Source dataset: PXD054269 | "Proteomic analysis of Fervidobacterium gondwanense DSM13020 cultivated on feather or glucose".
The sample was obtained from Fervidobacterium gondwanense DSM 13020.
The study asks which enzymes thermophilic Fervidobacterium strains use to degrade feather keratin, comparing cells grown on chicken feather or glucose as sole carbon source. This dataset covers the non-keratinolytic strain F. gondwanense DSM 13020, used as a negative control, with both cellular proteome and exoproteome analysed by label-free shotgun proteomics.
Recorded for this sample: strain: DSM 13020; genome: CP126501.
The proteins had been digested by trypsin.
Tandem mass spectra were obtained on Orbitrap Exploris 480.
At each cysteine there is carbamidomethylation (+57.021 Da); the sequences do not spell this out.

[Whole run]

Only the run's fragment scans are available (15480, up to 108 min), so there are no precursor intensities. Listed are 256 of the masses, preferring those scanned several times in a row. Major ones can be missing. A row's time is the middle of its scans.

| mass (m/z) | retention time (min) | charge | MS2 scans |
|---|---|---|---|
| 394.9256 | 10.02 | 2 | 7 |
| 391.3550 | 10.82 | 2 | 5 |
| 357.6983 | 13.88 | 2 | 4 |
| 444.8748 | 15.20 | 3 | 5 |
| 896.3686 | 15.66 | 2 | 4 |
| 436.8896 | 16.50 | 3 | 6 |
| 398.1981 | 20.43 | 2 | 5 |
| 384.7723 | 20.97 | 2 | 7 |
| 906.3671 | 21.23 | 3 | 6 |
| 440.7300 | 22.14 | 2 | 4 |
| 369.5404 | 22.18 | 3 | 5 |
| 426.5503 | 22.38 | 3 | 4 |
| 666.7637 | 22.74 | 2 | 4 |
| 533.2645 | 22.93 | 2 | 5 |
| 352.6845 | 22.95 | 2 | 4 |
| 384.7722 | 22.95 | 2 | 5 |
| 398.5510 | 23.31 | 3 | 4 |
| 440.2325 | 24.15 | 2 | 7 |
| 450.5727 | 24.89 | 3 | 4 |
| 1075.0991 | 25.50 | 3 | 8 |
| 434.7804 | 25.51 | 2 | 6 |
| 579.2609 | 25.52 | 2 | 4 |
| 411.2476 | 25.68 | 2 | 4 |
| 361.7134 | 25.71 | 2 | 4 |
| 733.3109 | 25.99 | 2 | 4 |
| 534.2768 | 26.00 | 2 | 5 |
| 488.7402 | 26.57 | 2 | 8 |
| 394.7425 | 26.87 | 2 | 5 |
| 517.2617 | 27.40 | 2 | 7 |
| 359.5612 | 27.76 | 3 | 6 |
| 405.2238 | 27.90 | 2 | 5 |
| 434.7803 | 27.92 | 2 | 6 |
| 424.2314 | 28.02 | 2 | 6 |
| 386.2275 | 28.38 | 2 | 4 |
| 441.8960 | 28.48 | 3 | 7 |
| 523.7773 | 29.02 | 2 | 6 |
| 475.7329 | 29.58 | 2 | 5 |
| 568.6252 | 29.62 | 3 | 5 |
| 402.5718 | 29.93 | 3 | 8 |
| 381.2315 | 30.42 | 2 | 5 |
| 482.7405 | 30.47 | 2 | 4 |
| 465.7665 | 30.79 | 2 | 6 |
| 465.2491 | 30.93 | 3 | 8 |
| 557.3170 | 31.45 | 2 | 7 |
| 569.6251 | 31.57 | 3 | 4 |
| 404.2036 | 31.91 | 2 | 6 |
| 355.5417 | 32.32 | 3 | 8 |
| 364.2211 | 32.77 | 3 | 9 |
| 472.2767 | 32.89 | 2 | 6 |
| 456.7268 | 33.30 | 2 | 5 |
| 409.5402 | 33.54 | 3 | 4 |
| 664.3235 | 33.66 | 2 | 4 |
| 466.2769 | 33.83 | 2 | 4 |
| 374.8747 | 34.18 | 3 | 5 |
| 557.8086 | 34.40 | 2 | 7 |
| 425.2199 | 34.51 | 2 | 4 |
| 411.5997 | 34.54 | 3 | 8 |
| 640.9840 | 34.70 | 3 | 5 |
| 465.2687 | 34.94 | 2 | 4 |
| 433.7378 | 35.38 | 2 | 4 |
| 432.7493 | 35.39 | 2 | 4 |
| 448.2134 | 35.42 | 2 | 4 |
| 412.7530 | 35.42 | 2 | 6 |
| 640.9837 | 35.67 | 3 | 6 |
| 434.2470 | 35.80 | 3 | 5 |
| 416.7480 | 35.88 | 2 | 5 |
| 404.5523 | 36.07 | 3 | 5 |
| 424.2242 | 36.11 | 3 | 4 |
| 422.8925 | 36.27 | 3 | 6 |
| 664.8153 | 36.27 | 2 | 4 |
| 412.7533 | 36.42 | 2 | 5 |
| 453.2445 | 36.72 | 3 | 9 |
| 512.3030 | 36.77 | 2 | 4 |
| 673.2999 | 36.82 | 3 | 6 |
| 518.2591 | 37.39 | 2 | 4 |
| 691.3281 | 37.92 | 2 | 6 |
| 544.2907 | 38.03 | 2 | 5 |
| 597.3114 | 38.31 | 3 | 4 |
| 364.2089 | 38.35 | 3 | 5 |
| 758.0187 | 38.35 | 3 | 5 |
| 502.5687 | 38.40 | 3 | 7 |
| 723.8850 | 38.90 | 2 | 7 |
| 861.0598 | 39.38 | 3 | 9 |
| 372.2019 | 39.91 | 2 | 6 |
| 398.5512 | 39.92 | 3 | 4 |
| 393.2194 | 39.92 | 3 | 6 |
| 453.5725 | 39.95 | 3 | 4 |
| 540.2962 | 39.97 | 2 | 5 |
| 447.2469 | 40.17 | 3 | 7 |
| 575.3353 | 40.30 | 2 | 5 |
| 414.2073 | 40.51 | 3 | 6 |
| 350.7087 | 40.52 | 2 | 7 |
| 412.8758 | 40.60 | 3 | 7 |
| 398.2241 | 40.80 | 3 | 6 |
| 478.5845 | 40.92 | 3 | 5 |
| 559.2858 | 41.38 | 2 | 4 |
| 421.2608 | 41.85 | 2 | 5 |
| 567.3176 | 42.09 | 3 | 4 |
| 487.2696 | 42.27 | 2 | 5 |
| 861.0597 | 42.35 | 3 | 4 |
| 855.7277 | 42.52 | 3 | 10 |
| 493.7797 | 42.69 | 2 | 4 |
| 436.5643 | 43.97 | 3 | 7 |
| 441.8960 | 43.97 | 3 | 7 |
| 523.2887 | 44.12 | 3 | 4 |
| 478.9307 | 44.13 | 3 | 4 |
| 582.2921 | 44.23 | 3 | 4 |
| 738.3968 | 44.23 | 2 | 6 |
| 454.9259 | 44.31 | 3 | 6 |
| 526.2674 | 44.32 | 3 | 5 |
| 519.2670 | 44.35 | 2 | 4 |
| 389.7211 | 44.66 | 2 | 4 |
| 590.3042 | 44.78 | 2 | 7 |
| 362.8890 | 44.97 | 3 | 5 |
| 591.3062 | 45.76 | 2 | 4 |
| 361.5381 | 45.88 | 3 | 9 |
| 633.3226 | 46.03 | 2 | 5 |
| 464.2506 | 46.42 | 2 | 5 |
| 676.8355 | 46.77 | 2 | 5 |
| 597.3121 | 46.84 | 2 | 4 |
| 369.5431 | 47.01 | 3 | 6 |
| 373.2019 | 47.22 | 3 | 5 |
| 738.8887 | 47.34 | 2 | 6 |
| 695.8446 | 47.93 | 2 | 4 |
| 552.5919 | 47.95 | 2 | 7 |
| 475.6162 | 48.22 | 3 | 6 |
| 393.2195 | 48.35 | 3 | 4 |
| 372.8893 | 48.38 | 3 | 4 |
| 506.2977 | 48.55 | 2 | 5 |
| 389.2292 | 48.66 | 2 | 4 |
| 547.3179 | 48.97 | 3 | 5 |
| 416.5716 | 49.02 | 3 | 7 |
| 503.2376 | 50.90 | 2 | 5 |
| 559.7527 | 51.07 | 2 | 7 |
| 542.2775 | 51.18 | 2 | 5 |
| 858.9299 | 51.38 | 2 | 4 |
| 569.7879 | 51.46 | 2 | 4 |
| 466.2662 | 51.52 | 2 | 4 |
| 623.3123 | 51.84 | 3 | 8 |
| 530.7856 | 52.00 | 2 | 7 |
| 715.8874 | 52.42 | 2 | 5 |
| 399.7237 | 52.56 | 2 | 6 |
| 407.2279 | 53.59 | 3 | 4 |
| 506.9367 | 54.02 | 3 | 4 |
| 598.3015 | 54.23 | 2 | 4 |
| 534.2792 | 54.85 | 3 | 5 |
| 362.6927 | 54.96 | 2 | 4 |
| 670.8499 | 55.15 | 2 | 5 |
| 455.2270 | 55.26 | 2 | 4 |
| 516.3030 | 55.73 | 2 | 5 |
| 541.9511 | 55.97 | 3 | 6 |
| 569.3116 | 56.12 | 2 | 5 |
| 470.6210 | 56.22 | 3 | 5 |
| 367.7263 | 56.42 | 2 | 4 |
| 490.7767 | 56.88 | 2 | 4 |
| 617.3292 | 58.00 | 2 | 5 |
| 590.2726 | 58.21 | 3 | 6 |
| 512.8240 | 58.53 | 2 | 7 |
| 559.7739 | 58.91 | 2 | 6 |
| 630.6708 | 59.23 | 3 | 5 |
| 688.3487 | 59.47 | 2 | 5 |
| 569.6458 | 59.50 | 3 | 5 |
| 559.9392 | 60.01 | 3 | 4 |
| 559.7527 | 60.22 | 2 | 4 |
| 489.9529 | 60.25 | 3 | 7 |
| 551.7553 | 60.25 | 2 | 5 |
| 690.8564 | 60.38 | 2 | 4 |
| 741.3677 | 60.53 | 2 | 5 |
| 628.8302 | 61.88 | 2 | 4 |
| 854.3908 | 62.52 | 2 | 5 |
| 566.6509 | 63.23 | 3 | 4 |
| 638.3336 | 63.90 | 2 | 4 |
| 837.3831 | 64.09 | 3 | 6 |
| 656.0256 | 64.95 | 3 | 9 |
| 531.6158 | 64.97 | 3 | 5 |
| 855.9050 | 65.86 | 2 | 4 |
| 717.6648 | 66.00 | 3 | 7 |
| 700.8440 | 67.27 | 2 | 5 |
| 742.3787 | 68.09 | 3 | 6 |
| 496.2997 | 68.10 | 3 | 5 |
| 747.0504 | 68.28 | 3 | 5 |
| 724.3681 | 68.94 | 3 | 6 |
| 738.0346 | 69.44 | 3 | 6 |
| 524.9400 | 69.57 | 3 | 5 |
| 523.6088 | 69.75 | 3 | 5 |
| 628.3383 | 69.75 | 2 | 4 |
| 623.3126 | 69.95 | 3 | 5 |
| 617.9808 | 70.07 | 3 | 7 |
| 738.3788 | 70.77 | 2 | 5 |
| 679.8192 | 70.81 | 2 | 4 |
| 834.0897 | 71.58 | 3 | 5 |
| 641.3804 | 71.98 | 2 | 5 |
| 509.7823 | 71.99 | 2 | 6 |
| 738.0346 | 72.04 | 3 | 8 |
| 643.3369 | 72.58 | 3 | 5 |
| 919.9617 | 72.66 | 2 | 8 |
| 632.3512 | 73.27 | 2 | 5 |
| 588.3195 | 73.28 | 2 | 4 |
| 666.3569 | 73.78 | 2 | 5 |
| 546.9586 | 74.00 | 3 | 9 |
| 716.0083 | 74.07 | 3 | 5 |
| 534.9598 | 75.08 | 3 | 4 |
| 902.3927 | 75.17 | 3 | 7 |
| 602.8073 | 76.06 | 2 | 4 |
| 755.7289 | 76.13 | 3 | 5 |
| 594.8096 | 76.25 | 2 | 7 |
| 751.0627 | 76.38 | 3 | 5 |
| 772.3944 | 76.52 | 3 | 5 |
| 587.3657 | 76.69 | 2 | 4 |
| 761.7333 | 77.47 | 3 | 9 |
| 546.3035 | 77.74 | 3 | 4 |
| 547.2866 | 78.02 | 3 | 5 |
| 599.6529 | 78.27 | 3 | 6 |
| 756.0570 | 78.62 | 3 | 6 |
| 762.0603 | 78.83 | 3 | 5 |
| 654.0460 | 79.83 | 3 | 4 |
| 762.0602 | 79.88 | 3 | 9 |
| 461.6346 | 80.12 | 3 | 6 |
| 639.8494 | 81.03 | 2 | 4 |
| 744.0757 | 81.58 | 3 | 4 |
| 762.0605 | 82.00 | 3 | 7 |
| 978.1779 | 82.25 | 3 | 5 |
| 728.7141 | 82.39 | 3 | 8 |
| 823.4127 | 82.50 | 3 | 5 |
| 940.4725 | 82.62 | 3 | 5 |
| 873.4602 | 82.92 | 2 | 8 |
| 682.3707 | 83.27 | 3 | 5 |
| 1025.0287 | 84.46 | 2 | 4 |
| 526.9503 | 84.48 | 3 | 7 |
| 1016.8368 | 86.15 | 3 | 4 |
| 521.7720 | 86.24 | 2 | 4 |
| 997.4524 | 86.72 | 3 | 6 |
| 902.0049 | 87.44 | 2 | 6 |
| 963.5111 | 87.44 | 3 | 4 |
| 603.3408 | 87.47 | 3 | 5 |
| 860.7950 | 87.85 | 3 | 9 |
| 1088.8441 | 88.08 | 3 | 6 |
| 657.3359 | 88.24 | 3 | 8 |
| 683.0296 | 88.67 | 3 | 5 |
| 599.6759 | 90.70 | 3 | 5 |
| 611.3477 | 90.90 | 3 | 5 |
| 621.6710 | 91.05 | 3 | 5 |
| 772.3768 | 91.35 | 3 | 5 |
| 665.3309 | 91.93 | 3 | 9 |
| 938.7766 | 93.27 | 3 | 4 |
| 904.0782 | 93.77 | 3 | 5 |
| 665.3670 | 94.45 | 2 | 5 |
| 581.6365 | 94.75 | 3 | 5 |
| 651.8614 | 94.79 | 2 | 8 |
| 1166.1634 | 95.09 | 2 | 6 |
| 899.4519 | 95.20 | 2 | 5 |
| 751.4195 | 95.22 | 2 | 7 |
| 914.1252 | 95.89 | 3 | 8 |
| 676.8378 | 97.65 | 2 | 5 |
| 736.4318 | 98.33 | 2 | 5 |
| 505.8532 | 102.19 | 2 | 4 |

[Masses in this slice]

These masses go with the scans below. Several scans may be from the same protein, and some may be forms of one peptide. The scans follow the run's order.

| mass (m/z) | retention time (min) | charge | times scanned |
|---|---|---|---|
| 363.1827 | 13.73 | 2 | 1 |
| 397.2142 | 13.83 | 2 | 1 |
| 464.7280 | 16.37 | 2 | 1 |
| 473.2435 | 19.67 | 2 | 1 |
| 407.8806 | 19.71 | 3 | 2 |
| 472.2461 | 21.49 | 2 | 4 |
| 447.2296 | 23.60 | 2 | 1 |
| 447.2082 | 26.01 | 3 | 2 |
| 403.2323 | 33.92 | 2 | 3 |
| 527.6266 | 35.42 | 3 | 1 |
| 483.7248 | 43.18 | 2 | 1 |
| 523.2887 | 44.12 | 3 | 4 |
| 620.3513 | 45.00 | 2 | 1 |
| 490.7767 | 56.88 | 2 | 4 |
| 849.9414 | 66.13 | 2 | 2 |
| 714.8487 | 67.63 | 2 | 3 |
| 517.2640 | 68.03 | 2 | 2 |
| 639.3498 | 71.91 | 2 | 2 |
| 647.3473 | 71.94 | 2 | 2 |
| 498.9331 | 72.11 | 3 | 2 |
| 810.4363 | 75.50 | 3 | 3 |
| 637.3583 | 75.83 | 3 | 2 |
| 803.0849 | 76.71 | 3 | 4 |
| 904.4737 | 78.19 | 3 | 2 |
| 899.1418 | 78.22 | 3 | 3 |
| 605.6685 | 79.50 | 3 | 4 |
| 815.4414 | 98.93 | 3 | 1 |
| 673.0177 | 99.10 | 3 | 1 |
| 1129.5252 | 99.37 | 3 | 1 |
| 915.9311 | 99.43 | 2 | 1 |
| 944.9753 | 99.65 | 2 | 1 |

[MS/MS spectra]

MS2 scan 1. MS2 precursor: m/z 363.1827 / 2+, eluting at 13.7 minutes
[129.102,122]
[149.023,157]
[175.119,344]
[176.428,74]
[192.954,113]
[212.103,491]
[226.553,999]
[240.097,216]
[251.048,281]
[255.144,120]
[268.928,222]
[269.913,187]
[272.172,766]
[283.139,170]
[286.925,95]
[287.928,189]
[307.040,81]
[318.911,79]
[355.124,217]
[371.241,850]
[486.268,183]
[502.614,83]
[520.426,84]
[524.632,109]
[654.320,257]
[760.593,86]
Shortlist:
1. AN[Ammonia-loss]ADVPR - moderate
Protein: Pyruvate, phosphate dikinase (SAMN02745226_00613, A0A1M7S7Q3), if the peptide is right
Fragment assignments:
y3 371.241
y2 272.172
a3 212.103
y1 175.119
y6 654.320
b4 355.124
b3 240.097
y4 486.268
y2-NH3 255.144

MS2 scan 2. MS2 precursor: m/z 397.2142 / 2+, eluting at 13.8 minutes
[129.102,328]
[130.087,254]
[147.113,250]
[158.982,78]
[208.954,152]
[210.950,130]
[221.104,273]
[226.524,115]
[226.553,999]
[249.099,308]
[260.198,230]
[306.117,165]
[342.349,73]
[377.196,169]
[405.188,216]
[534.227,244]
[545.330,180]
Shortlist:
1. [Gln->pyro-Glu]-QHGVELK - very high
Protein: Pyruvate, phosphate dikinase (SAMN02745226_00613, A0A1M7S7Q3)
Fragment assignments:
y1-H2O 129.102
b2 249.099
a2 221.104
y1-NH3 130.087
y1 147.113
b5 534.227
y2 260.198
b4 405.188
y5 545.330
a4 377.196
b3 306.117

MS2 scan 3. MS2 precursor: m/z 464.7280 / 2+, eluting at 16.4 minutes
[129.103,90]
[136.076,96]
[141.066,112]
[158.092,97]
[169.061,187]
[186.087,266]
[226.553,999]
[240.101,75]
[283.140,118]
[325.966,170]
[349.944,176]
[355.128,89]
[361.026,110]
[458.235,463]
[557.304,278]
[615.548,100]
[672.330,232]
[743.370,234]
Shortlist:
1. ANADVPRDA - very high
Protein: Pyruvate, phosphate dikinase (SAMN02745226_00613, A0A1M7S7Q3)
Fragment assignments:
y4 458.235
y5 557.304
b2 186.087
y7 743.370
y6 672.330
b2-NH3 169.061
a2 158.092
b4-NH3 355.128
b3-NH3 240.101

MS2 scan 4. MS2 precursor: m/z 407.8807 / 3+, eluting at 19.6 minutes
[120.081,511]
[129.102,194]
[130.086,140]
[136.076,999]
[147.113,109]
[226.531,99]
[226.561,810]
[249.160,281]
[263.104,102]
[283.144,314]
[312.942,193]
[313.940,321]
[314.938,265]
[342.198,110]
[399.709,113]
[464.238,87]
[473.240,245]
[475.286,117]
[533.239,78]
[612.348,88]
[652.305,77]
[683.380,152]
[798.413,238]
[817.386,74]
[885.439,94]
Shortlist:
1. IYFDAHKAEK - very high
Protein: Pyruvate, phosphate dikinase (SAMN02745226_00613, A0A1M7S7Q3)
Fragment assignments:
imm(Y) 136.076
imm(F) 120.081
a2 249.160
y8²⁺ 473.240
y7 798.413
y1-H2O 129.102
y6 683.380
y1-NH3 130.086
y4 475.286
y7²⁺ 399.709
y6²⁺ 342.198
y1 147.113
internal FD 263.104
y5 612.348
y8-H2O²⁺ 464.238

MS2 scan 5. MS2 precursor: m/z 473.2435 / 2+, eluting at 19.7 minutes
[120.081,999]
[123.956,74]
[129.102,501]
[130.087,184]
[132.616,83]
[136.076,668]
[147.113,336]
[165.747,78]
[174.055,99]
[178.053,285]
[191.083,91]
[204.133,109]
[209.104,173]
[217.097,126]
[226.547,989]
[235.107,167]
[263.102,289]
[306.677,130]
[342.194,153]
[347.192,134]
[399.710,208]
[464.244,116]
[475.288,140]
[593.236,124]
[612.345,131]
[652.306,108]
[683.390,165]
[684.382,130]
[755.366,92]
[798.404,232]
Relative to scan 4, this peptide measures about 276.15 Da lighter. Recurring here: scan 4's y1, y4, y5, y6, y6²⁺, y7 and y7²⁺.
Shortlist:
1. FDAHKAEK - very high
Protein: Pyruvate, phosphate dikinase (SAMN02745226_00613, A0A1M7S7Q3)
Fragment assignments:
imm(F) 120.081
y1-H2O 129.102
y1 147.113
b2 263.102
y7 798.404
y7²⁺ 399.710
y1-NH3 130.087
internal AH 209.104
a2 235.107
y6 683.390
y6²⁺ 342.194
y4 475.288
y3 347.192
y5 612.345
y5²⁺ 306.677
precursor-H2O²⁺ 464.244

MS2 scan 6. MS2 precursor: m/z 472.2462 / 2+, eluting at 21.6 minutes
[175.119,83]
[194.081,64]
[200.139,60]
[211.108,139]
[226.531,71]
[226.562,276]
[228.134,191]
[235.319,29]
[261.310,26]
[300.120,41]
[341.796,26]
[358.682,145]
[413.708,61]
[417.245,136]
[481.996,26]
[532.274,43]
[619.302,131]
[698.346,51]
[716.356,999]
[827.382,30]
Shortlist:
1. VQPSDIER - very high
Protein: Pyruvate, phosphate dikinase (SAMN02745226_00613, A0A1M7S7Q3)
Fragment assignments:
y6 716.356
b2 228.134
y6²⁺ 358.682
b2-NH3 211.108
y3 417.245
y5 619.302
y1 175.119
y7-H2O²⁺ 413.708
a2 200.139
y6-H2O 698.346
y4 532.274
internal PSD 300.120
y7-NH3 827.382

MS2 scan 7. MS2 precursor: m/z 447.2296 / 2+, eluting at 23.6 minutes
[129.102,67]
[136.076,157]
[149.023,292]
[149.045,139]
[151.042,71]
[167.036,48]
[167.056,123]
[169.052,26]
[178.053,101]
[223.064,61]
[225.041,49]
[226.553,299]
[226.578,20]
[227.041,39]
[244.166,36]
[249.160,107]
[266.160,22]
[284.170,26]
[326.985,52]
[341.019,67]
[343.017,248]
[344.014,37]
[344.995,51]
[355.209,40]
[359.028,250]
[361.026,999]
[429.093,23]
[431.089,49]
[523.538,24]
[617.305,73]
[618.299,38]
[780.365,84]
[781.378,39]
Shortlist:
1. IYFDAHK - high
Protein: Pyruvate, phosphate dikinase (SAMN02745226_00613, A0A1M7S7Q3)
Fragment assignments:
imm(Y) 136.076
a2 249.160
y6 780.365
y5 617.305
y1-H2O 129.102
y3 355.209
y2 284.170
y2-H2O 266.160

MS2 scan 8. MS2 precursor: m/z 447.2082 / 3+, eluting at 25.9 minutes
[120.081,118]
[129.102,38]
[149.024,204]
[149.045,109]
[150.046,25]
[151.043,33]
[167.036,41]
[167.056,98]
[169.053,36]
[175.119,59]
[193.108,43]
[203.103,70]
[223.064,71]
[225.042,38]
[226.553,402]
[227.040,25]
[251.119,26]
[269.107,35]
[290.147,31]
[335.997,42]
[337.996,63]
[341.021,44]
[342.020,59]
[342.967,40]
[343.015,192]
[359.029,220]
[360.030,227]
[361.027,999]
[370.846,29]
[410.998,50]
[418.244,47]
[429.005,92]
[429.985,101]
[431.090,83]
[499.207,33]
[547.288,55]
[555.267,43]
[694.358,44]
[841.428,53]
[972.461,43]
Shortlist:
1. TEHMFFEKDR - high
Protein: Pyruvate, phosphate dikinase (SAMN02745226_00613, A0A1M7S7Q3)
Fragment assignments:
imm(F) 120.081
a2 203.103
y1 175.119
y4 547.288
y6 841.428
y3 418.244
y5 694.358
y7 972.461
y8²⁺ 555.267
y2 290.147

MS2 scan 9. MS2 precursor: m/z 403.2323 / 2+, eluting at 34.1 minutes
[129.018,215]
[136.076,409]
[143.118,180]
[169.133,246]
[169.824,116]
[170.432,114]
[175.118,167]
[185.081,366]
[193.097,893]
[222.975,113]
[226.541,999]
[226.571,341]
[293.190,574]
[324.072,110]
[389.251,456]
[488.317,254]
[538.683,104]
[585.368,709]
Shortlist:
1. GYPVTIR - high
Protein: Pyruvate, phosphate dikinase (SAMN02745226_00613, A0A1M7S7Q3)
Fragment assignments:
a2 193.097
y5 585.368
y5²⁺ 293.190
y3 389.251
imm(Y) 136.076
y4 488.317
y1 175.118

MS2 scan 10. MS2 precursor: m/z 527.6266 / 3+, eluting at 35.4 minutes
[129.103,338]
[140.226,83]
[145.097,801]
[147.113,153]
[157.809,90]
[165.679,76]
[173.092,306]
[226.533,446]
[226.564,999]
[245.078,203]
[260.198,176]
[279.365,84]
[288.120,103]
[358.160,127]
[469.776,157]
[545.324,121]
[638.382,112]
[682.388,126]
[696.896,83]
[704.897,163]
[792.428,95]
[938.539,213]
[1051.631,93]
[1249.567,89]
Compared with scan 2, this peptide measures about 787.44 Da heavier. The peaks in common include scan 2's y1, y2 and y5.
Shortlist:
1. TADELIKQHGVELK - very high
Protein: Pyruvate, phosphate dikinase (SAMN02745226_00613, A0A1M7S7Q3)
Fragment assignments:
a2 145.097
y1-H2O 129.103
b2 173.092
y8 938.539
internal DE 245.078
y2 260.198
y12²⁺ 704.897
y8²⁺ 469.776
y1 147.113
internal DEL 358.160
y6 682.388
y5 545.324
y11-H2O²⁺ 638.382
b3 288.120
y7-H2O 792.428
y9 1051.631

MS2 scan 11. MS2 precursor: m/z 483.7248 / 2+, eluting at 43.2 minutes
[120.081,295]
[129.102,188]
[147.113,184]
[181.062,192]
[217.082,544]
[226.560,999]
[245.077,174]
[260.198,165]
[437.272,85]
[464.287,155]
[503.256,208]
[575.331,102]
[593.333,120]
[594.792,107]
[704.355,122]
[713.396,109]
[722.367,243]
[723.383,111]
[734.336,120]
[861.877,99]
Shortlist:
1. DEEEGFLK - very high
Protein: Pyruvate, phosphate dikinase (SAMN02745226_00613, A0A1M7S7Q3)
Fragment assignments:
a2 217.082
imm(F) 120.081
y6 722.367
y1-H2O 129.102
y1 147.113
b2 245.077
y2 260.198
y4 464.287
y6-H2O 704.355
y5 593.333

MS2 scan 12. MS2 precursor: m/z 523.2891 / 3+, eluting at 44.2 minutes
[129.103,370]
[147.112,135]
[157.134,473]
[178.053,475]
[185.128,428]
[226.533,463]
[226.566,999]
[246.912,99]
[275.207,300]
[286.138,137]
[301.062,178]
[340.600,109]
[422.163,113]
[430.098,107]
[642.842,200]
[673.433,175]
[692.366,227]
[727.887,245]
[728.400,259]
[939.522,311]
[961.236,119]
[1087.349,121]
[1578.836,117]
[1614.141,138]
Shortlist:
1. IAVDMVHEGLIDKK - very high
Protein: Pyruvate, phosphate dikinase (SAMN02745226_00613, A0A1M7S7Q3)
Fragment assignments:
a2 157.134
b2 185.128
y1-H2O 129.103
y8 939.522
y2 275.207
y13²⁺ 727.887
y12²⁺ 692.366
y11²⁺ 642.842
y6 673.433
internal AVD 286.138
y1 147.112

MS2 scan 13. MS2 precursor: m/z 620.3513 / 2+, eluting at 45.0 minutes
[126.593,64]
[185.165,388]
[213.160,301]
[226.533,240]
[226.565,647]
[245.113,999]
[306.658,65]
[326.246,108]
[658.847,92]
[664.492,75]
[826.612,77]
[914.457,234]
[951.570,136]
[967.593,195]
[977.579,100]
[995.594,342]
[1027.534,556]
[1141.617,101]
Shortlist:
1. VLLVRPETSPE - moderate
Protein: Pyruvate, phosphate dikinase (SAMN02745226_00613, A0A1M7S7Q3), if the peptide is right
Fragment assignments:
y2 245.113
y9 1027.534
a2 185.165
b9 995.594
b2 213.160
y8 914.457
a9 967.593
b3 326.246
b9-H2O 977.579

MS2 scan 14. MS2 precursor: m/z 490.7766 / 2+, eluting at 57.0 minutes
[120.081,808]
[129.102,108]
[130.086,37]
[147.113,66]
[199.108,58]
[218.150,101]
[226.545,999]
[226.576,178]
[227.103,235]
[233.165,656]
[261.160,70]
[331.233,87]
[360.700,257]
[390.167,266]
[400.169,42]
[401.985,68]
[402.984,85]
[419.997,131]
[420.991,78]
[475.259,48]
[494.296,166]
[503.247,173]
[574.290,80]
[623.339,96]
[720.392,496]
Shortlist:
1. FLPEYLAK - very high
Protein: Pyruvate, phosphate dikinase (SAMN02745226_00613, A0A1M7S7Q3)
Fragment assignments:
imm(F) 120.081
a2 233.165
y6 720.392
internal PEY 390.167
y6²⁺ 360.700
internal PE 227.103
internal LPEY 503.247
y4 494.296
y1-H2O 129.102
y2 218.150
y5 623.339
y3 331.233
internal PEYLA 574.290
b2 261.160
y1 147.113
internal PE-CO 199.108
y1-NH3 130.086

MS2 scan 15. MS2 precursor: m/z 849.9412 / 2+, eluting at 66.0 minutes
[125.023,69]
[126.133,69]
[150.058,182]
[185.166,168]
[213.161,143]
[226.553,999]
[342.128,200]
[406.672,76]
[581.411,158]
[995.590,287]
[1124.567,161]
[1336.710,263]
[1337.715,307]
Shortlist:
1. VLLVRPETSPEDVGGM - high
Protein: Pyruvate, phosphate dikinase (SAMN02745226_00613, A0A1M7S7Q3)
Fragment assignments:
b12 13C 1337.715
b9 995.590
b12 1336.710
internal PED 342.128
y1 150.058
a2 185.166
b5 581.411
b2 213.161

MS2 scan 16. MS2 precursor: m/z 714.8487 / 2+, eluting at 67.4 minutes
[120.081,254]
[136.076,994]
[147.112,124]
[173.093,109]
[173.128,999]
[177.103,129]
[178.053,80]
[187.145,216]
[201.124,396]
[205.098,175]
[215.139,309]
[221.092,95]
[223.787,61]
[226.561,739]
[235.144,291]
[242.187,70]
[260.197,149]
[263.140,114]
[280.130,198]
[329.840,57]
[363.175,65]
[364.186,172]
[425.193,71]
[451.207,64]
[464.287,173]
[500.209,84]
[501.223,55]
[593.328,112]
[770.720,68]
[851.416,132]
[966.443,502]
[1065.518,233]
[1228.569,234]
Compared with scan 11, the neutral mass is about 462.25 Da heavier. The peaks in common include that scan's y1, y2, y4 and y5.
Shortlist:
1. SIYVDEEEGFLK - very high
Protein: Pyruvate, phosphate dikinase (SAMN02745226_00613, A0A1M7S7Q3)
Fragment assignments:
a2 173.128
imm(Y) 136.076
y8 966.443
b2 201.124
internal YV-CO 235.144
imm(F) 120.081
y10 1228.569
y9 1065.518
internal GF 205.098
y4 464.287
b3 364.186
y2 260.197
y7 851.416
internal GF-CO 177.103
y1 147.112
internal YV 263.140
y5 593.328
y2-H2O 242.187

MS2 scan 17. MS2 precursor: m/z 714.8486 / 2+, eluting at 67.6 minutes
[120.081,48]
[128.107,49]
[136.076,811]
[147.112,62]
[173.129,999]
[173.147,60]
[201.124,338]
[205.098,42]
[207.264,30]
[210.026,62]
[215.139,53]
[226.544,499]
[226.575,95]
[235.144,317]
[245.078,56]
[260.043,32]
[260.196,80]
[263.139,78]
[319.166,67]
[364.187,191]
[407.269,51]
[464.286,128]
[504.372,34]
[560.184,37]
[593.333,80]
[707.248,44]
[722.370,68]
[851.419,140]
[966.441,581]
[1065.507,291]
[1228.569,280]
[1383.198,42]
The same precursor as scan 16 and at about the same time. Shared peaks include that scan's y1, y2, y4, y5, y7, y8, y9 and y10.
Shortlist:
1. SIYVDEEEGFLK - very high
Protein: Pyruvate, phosphate dikinase (SAMN02745226_00613, A0A1M7S7Q3)
Fragment assignments:
a2 173.129
imm(Y) 136.076
y8 966.441
b2 201.124
internal YV-CO 235.144
y9 1065.507
y10 1228.569
b3 364.187
y7 851.419
y4 464.286
y2 260.196
y5 593.333
internal YV 263.139
y6 722.370
y1 147.112
internal DE 245.078
y3 407.269
imm(F) 120.081
internal GF 205.098

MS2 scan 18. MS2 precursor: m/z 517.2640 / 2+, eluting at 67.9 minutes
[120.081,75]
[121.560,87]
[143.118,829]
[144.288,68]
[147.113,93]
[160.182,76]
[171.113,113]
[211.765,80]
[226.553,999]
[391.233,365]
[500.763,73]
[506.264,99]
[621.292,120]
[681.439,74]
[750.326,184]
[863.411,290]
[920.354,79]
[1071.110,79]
Shortlist:
1. GILEDDPFK - very high
Protein: Pyruvate, phosphate dikinase (SAMN02745226_00613, A0A1M7S7Q3)
Fragment assignments:
a2 143.118
y3 391.233
y7 863.411
y6 750.326
y5 621.292
b2 171.113
y4 506.264
y1 147.113
imm(F) 120.081

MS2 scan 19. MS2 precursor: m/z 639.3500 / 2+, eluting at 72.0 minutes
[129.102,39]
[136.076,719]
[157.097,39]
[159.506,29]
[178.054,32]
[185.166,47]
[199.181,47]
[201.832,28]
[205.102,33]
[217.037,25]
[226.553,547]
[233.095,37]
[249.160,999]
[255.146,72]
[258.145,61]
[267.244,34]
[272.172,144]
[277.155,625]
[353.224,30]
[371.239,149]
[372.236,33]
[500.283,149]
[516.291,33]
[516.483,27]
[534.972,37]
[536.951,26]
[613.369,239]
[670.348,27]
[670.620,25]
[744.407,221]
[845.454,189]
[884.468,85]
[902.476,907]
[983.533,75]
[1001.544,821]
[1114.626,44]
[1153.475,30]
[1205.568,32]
Shortlist:
1. YLVGTMIEVPR - very high
Protein: Pyruvate, phosphate dikinase (SAMN02745226_00613, A0A1M7S7Q3)
Fragment assignments:
a2 249.160
y8 902.476
y9 1001.544
imm(Y) 136.076
b2 277.155
y5 613.369
y6 744.407
y7 845.454
y3 371.239
y4 500.283
y2 272.172
y8-H2O 884.468
y9-H2O 983.533
y2-NH3 255.146
internal VGT 258.145
y10 1114.626
internal VG 157.097
internal VG-CO 129.102
internal TM 233.095
internal TM-CO 205.102

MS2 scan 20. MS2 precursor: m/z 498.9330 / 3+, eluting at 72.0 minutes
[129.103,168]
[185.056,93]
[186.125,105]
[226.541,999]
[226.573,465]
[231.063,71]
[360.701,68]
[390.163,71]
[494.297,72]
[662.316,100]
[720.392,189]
Against scan 14, the neutral mass is about 514.24 Da heavier. Shared peaks include that scan's y4, y6 and y6²⁺.
Shortlist:
1. DDVGKFLPEYLAK - high
Protein: Pyruvate, phosphate dikinase (SAMN02745226_00613, A0A1M7S7Q3)
Fragment assignments:
y6 720.392
y1-H2O 129.103
b6 662.316
y4 494.297
b2 231.063
y6²⁺ 360.701

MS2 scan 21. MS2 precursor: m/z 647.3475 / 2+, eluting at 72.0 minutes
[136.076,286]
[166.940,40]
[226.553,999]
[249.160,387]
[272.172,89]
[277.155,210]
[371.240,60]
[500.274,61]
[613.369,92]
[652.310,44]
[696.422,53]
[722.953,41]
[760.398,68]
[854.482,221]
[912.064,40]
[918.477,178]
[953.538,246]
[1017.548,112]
Relative to scan 19, the neutral mass is about 15.99 Da heavier. Recurring here: scan 19's b2, y2, y3, y4 and y5. Shifted by that mass: scan 19's y6 to 760.398, y8 to 918.477, y9 to 1017.548.
Shortlist:
1. YLVGTM[Oxidation]IEVPR - very high
Protein: Pyruvate, phosphate dikinase (SAMN02745226_00613, A0A1M7S7Q3)
Fragment assignments:
a2 249.160
imm(Y) 136.076
y9-CH4SO 953.538
b2 277.155
y8 918.477
y9 1017.548
y5 613.369
y2 272.172
y6 760.398
y4 500.274
y3 371.240

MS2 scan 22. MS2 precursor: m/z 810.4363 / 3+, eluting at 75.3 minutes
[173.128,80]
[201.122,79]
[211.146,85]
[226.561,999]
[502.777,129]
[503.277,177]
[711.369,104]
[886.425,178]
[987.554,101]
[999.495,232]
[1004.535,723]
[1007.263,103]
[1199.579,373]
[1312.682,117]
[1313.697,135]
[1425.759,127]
Shortlist:
1. TVEEREAALAELLPLQKEDFK - high
Protein: Pyruvate, phosphate dikinase (SAMN02745226_00613, A0A1M7S7Q3)
Fragment assignments:
y8 1004.535
b11 1199.579
b9 999.495
b8 886.425
b12 13C 1313.697
y8²⁺ 502.777
b13 1425.759
b12 1312.682
internal PLQKED 711.369
a2 173.128
b2 201.122

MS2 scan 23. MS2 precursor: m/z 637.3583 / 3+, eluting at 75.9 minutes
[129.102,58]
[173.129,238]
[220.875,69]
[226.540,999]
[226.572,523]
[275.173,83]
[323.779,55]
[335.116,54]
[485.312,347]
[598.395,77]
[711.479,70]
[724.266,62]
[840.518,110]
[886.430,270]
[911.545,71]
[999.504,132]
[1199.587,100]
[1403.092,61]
Relative to scan 22, the neutral mass is about 519.23 Da lighter. Recurring here: scan 22's b8, b9 and b11. Moved by the same mass: scan 22's y8 to 485.312 (y4 here).
Shortlist:
1. TVEEREAALAELLPLQK - high
Protein: Pyruvate, phosphate dikinase (SAMN02745226_00613, A0A1M7S7Q3)
Fragment assignments:
y4 485.312
b8 886.430
a2 173.129
b9 999.504
y7 840.518
b11 1199.587
y2 275.173
y5 598.395
y8 911.545
y6 711.479
y1-H2O 129.102

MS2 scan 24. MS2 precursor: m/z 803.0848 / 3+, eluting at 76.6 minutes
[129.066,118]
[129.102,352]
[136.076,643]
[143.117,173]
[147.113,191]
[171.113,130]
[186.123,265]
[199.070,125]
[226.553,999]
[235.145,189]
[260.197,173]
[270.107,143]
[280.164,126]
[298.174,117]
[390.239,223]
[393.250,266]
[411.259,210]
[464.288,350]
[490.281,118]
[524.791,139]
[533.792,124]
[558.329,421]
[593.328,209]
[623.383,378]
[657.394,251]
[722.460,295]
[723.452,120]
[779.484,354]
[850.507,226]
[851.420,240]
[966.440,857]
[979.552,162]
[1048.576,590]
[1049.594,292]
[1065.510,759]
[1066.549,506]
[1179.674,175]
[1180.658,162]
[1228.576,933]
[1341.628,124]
Compared with scan 16, this peptide measures about 978.55 Da heavier. Shared peaks include that scan's y1, y2, y4, y5, y7, y8, y9 and y10. Moved by the same mass: scan 16's b2 to 1179.674 (b13 here).
Shortlist:
1. GLGKPAVVGAESIYVDEEEGFLK - very high
Protein: Pyruvate, phosphate dikinase (SAMN02745226_00613, A0A1M7S7Q3)
Fragment assignments:
y10 1228.576
y8 966.440
y9 1065.510
imm(Y) 136.076
b12-H2O 1048.576
b7 623.383
b9 779.484
y1-H2O 129.102
y4 464.288
b8 722.460
internal GK 186.123
y7 851.420
b10 850.507
b9²⁺ 390.239
y5 593.328
y1 147.113
b13 1179.674
a2 143.117
y2 260.197
b11 979.552
b12-H2O²⁺ 524.791
b2 171.113
b12²⁺ 533.792
b11²⁺ 490.281
internal GA 129.066

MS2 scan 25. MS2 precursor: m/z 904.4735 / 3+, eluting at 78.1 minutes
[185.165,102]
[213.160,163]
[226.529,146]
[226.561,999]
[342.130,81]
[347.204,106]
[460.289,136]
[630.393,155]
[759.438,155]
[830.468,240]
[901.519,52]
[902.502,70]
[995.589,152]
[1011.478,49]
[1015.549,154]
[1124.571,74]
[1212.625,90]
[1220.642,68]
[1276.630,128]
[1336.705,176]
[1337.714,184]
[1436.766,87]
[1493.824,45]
Against scan 15, this peptide measures about 1012.53 Da heavier. Recurring here: scan 15's b2, b9 and b12.
Shortlist:
1. VLLVRPETSPEDVGGM[Oxidation]NAAEGILTAR - high
Protein: Pyruvate, phosphate dikinase (SAMN02745226_00613, A0A1M7S7Q3)
Fragment assignments:
y8 830.468
b12 13C 1337.714
b12 1336.705
b2 213.160
y7 759.438
y6 630.393
y10 1015.549
b9 995.589
y4 460.289
y13 1276.630
y3 347.204
a2 185.165
internal PED 342.130
y9 901.519

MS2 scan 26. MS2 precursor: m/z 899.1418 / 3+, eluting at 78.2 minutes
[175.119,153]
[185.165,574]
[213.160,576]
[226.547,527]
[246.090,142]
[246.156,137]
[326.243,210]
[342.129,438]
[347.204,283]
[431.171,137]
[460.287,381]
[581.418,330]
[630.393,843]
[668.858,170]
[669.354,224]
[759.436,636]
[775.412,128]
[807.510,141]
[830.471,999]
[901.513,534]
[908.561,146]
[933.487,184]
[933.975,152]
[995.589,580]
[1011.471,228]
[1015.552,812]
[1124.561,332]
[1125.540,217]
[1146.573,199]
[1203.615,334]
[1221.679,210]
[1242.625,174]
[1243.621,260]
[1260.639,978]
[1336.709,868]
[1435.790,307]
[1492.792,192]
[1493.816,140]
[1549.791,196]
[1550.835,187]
Relative to scan 25, this peptide measures about 16.00 Da lighter. Shared peaks include scan 25's b12, y3, y4, y6, y7, y8, y9 and y10. Shifted by that mass: scan 25's y13 to 1260.639.
Shortlist:
1. VLLVRPETSPEDVGGMNAAEGILTAR - very high
Protein: Pyruvate, phosphate dikinase (SAMN02745226_00613, A0A1M7S7Q3)
Fragment assignments:
y8 830.471
y13 1260.639
b12 1336.709
y6 630.393
y10 1015.552
y7 759.436
b9 995.589
b2 213.160
a2 185.165
y9 901.513
internal PED 342.129
y4 460.287
y12 1203.615
b5 581.418
b13 1435.790
y3 347.204
y13-NH3 1243.621
b12²⁺ 13C 669.354
b3 326.243
b11 1221.679
b14 1492.792
b18²⁺ 933.487
y13-H2O 1242.625
b12²⁺ 668.858
y1 175.119
b8 908.561
internal MN 246.090
b7 807.510
y2 246.156
b15²⁺ 775.412

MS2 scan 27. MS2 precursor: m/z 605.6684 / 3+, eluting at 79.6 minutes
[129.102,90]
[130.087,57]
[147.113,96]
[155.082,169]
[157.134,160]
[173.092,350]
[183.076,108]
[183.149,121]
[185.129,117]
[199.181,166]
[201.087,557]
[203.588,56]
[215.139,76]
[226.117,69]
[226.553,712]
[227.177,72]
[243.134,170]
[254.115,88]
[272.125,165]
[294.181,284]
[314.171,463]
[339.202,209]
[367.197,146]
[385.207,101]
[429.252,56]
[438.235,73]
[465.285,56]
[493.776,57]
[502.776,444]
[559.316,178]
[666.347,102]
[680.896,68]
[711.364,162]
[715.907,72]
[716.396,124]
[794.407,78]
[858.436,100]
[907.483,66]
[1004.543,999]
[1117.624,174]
Compared with scan 22, the neutral mass is about 614.30 Da lighter. Shared peaks include scan 22's y8 and y8²⁺. Shifted by that mass: that scan's b8 to 272.125 (b3 here).
Shortlist:
1. EAALAELLPLQKEDFK - very high
Protein: Pyruvate, phosphate dikinase (SAMN02745226_00613, A0A1M7S7Q3)
Fragment assignments:
y8 1004.543
b2 201.087
internal LAE 314.171
y8²⁺ 502.776
a2 173.092
y2 294.181
internal PLQ 339.202
y9²⁺ 559.316
y9 1117.624
internal EL 243.134
internal LL-CO 199.181
b3 272.125
internal PLQKED 711.364
internal AL-CO 157.134
b4-H2O 367.197
internal AL 185.129
b2-H2O 183.076
y5 666.347
b4 385.207
y1 147.113
y1-H2O 129.102
b3-H2O 254.115
y6 794.407
internal EL-CO 215.139
b5-H2O 438.235
y12²⁺ 715.907
internal LL 227.177
y7 907.483
y1-NH3 130.087
y8-H2O²⁺ 493.776

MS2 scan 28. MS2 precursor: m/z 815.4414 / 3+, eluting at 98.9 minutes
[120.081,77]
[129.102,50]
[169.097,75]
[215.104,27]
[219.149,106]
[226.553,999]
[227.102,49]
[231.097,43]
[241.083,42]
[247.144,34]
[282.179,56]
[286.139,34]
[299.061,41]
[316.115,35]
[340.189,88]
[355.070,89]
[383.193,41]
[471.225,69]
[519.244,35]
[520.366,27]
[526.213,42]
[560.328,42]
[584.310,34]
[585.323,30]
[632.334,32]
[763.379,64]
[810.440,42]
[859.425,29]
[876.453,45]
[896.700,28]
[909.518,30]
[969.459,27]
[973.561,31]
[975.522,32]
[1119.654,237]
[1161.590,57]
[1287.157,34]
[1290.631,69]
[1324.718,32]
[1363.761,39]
Shortlist:
1. EEGIDVVPEIMIPLVGHINELK - low
Protein: Pyruvate, phosphate dikinase (SAMN02745226_00613, A0A1M7S7Q3), if the peptide is right
Fragment assignments:
y10 1119.654
y1-H2O 129.102
a2 231.097
y10²⁺ 560.328
b5-H2O 526.213
b2-H2O 241.083
y7 810.440
y12 1363.761
b3 316.115
y8 909.518

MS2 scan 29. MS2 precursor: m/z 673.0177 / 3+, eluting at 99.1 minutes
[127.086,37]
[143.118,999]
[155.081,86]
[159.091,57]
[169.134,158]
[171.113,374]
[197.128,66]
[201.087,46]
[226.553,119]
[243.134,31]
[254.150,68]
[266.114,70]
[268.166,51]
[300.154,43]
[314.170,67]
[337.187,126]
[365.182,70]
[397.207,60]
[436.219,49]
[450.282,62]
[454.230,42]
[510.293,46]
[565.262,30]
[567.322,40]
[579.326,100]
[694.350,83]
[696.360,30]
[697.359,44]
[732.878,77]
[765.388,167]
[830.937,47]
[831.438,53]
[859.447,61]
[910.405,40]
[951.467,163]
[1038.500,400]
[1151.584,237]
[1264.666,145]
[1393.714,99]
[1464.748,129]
Shortlist:
1. GLEGPVAELLSWADEFRK - very high
Protein: Pyruvate, phosphate dikinase (SAMN02745226_00613, A0A1M7S7Q3)
Fragment assignments:
a2 143.118
y8 1038.500
b2 171.113
y9 1151.584
y6 765.388
y7 951.467
internal PV-CO 169.134
y10 1264.666
y12 1464.748
y4 579.326
y11 1393.714
internal GP 155.081
y5 694.350
y12²⁺ 732.878
internal GPV 254.150
internal AEL 314.170
internal PV 197.128
y3 450.282
y15²⁺ 859.447
internal LEGP 397.207
imm(W) 159.091
y14²⁺ 13C 831.438
internal PVA 268.166
b5-H2O 436.219
y14²⁺ 830.937
internal AE 201.087
internal PVAEL 510.293
y11²⁺ 697.359
b3 300.154
b5 454.230
internal GP-CO 127.086
internal LE 243.134

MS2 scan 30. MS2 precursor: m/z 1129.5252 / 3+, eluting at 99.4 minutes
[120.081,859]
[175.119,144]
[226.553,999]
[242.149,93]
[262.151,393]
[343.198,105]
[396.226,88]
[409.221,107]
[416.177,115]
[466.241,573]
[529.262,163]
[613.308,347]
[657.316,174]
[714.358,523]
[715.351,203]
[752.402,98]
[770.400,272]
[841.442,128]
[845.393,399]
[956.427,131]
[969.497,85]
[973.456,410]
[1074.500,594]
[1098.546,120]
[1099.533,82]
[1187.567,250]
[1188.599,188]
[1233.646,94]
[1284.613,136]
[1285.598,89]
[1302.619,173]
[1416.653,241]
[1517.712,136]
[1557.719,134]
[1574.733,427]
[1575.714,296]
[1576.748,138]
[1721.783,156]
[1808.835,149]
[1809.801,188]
Shortlist:
1. AAVTADQIAQEADFFSFGTNDLTQMTFGFSR - very high
Protein: Pyruvate, phosphate dikinase (SAMN02745226_00613, A0A1M7S7Q3)
Fragment assignments:
imm(F) 120.081
y9 1074.500
y4 466.241
y6 714.358
y14 1574.733
y8 973.456
y7 845.393
y2 262.151
y5 613.308
b8 770.400
y10 1187.567
y12 1416.653
b7 657.316
y11 1302.619
b6 529.262
y15 1721.783
y16 1808.835
y1 175.119
b13 1284.613
y13 1517.712
y14-NH3 1557.719
y8-NH3 956.427
b9 841.442
b11 1098.546
internal TADQ 416.177
y3 409.221
b4 343.198
b8-H2O 752.402
b3 242.149
y11-NH3 1285.598
b5-H2O 396.226
b10 969.497

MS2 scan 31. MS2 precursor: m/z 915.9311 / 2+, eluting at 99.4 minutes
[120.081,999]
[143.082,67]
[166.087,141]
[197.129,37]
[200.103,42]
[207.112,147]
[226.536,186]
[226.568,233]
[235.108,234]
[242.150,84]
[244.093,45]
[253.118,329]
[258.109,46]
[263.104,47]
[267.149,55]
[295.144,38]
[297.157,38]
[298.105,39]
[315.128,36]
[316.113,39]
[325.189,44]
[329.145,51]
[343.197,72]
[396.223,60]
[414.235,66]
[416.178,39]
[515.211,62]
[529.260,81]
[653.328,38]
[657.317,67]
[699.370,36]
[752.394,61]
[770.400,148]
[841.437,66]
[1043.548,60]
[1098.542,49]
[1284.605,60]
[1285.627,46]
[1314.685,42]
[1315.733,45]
Compared with scan 30, the neutral mass is about 1555.71 Da lighter. Recurring here: scan 30's b3, b4, b6, b7, b8, b9, b11 and b13.
Shortlist:
1. AAVTADQIAQEADFFSF - very high
Protein: Pyruvate, phosphate dikinase (SAMN02745226_00613, A0A1M7S7Q3)
Fragment assignments:
imm(F) 120.081
y2 253.118
y2-H2O 235.108
b8 770.400
y1 166.087
b3 242.150
b6 529.260
b4 343.197
b2 143.082
b7 657.317
b9 841.437
b5 414.235
b8-H2O 752.394
b13 1284.605
b5-H2O 396.223
internal FF-CO 267.149
internal AQE 329.145
b11 1098.542
internal DF 263.104
internal QE 258.109
internal DQ 244.093
b4-H2O 325.189
internal AQ 200.103
internal TADQ 416.178
internal EAD 316.113
internal EAD-H2O 298.105
internal FF 295.144
internal ADQ 315.128

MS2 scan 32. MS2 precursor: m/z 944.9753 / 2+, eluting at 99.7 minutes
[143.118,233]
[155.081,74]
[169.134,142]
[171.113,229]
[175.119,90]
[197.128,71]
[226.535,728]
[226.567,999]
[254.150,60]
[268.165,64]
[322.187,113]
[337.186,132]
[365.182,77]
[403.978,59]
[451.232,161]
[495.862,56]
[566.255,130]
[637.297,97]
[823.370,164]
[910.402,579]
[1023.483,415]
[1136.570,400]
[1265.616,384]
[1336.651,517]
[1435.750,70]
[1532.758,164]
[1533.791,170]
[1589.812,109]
Relative to scan 29, this peptide measures about 128.10 Da lighter. The peaks in common include that scan's b2. Moved by the same mass: that scan's y3 to 322.187 (y2 here), y4 to 451.232 (y3 here), y5 to 566.255 (y4 here), y6 to 637.297 (y5 here), y7 to 823.370 (y6 here).
Shortlist:
1. GLEGPVAELLSWADEFR - very high
Protein: Pyruvate, phosphate dikinase (SAMN02745226_00613, A0A1M7S7Q3)
Fragment assignments:
y7 910.402
y11 1336.651
y8 1023.483
y9 1136.570
y10 1265.616
a2 143.118
b2 171.113
y13 1532.758
y6 823.370
y3 451.232
internal PV-CO 169.134
y4 566.255
y2 322.187
y14 1589.812
y5 637.297
y1 175.119
internal GP 155.081
internal PV 197.128
y12 1435.750
internal PVA 268.165
internal GPV 254.150

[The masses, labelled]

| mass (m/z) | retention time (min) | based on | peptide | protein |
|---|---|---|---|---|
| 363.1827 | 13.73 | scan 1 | AN[Ammonia-loss]ADVPR (uncertain) | Pyruvate, phosphate dikinase (A0A1M7S7Q3), if the peptide is right |
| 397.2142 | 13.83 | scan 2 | [Gln->pyro-Glu]-QHGVELK | Pyruvate, phosphate dikinase (A0A1M7S7Q3) |
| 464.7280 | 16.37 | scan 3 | ANADVPRDA | Pyruvate, phosphate dikinase (A0A1M7S7Q3) |
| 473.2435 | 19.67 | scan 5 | FDAHKAEK | Pyruvate, phosphate dikinase (A0A1M7S7Q3) |
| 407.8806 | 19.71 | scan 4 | IYFDAHKAEK | Pyruvate, phosphate dikinase (A0A1M7S7Q3) |
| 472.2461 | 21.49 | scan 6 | VQPSDIER | Pyruvate, phosphate dikinase (A0A1M7S7Q3) |
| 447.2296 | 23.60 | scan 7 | IYFDAHK | Pyruvate, phosphate dikinase (A0A1M7S7Q3) |
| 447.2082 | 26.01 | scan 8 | TEHMFFEKDR | Pyruvate, phosphate dikinase (A0A1M7S7Q3) |
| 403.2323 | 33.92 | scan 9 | GYPVTIR | Pyruvate, phosphate dikinase (A0A1M7S7Q3) |
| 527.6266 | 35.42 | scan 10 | TADELIKQHGVELK | Pyruvate, phosphate dikinase (A0A1M7S7Q3) |
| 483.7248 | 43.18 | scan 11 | DEEEGFLK | Pyruvate, phosphate dikinase (A0A1M7S7Q3) |
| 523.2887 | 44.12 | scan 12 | IAVDMVHEGLIDKK | Pyruvate, phosphate dikinase (A0A1M7S7Q3) |
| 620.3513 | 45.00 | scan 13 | VLLVRPETSPE (uncertain) | Pyruvate, phosphate dikinase (A0A1M7S7Q3), if the peptide is right |
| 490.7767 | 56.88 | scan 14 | FLPEYLAK | Pyruvate, phosphate dikinase (A0A1M7S7Q3) |
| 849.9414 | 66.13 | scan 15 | VLLVRPETSPEDVGGM | Pyruvate, phosphate dikinase (A0A1M7S7Q3) |
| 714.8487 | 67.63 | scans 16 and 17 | SIYVDEEEGFLK | Pyruvate, phosphate dikinase (A0A1M7S7Q3) |
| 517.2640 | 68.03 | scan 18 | GILEDDPFK | Pyruvate, phosphate dikinase (A0A1M7S7Q3) |
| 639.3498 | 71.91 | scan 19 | YLVGTMIEVPR | Pyruvate, phosphate dikinase (A0A1M7S7Q3) |
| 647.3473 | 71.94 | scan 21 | YLVGTM[Oxidation]IEVPR | Pyruvate, phosphate dikinase (A0A1M7S7Q3) |
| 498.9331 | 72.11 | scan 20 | DDVGKFLPEYLAK | Pyruvate, phosphate dikinase (A0A1M7S7Q3) |
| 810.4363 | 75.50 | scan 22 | TVEEREAALAELLPLQKEDFK | Pyruvate, phosphate dikinase (A0A1M7S7Q3) |
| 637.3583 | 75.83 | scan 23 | TVEEREAALAELLPLQK | Pyruvate, phosphate dikinase (A0A1M7S7Q3) |
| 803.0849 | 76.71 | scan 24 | GLGKPAVVGAESIYVDEEEGFLK | Pyruvate, phosphate dikinase (A0A1M7S7Q3) |
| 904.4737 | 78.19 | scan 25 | VLLVRPETSPEDVGGM[Oxidation]NAAEGILTAR | Pyruvate, phosphate dikinase (A0A1M7S7Q3) |
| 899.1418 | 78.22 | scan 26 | VLLVRPETSPEDVGGMNAAEGILTAR | Pyruvate, phosphate dikinase (A0A1M7S7Q3) |
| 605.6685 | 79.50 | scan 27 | EAALAELLPLQKEDFK | Pyruvate, phosphate dikinase (A0A1M7S7Q3) |
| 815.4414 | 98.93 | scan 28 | EEGIDVVPEIMIPLVGHINELK (uncertain) | Pyruvate, phosphate dikinase (A0A1M7S7Q3), if the peptide is right |
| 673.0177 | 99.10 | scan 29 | GLEGPVAELLSWADEFRK | Pyruvate, phosphate dikinase (A0A1M7S7Q3) |
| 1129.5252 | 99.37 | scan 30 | AAVTADQIAQEADFFSFGTNDLTQMTFGFSR | Pyruvate, phosphate dikinase (A0A1M7S7Q3) |
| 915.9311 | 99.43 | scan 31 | AAVTADQIAQEADFFSF | Pyruvate, phosphate dikinase (A0A1M7S7Q3) |
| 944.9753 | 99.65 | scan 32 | GLEGPVAELLSWADEFR | Pyruvate, phosphate dikinase (A0A1M7S7Q3) |

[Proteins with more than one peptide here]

- Scans 2, 3, 4, 5, 6, 7, 8, 9, 10, 11, 12, 14, 15, 16, 17, 18, 19, 20, 21, 22, 23, 24, 25, 26, 27, 29, 30, 31 and 32: 26 peptides of Pyruvate, phosphate dikinase (SAMN02745226_00613, A0A1M7S7Q3). These scans cover residues 354-367, 373-380, 412-421, 429-454, 467-489, 522-539, 544-552, 568-577, 589-609, 617-623 and 730-807 of its 881 residues. Scans 1, 13 and 28 may belong here too.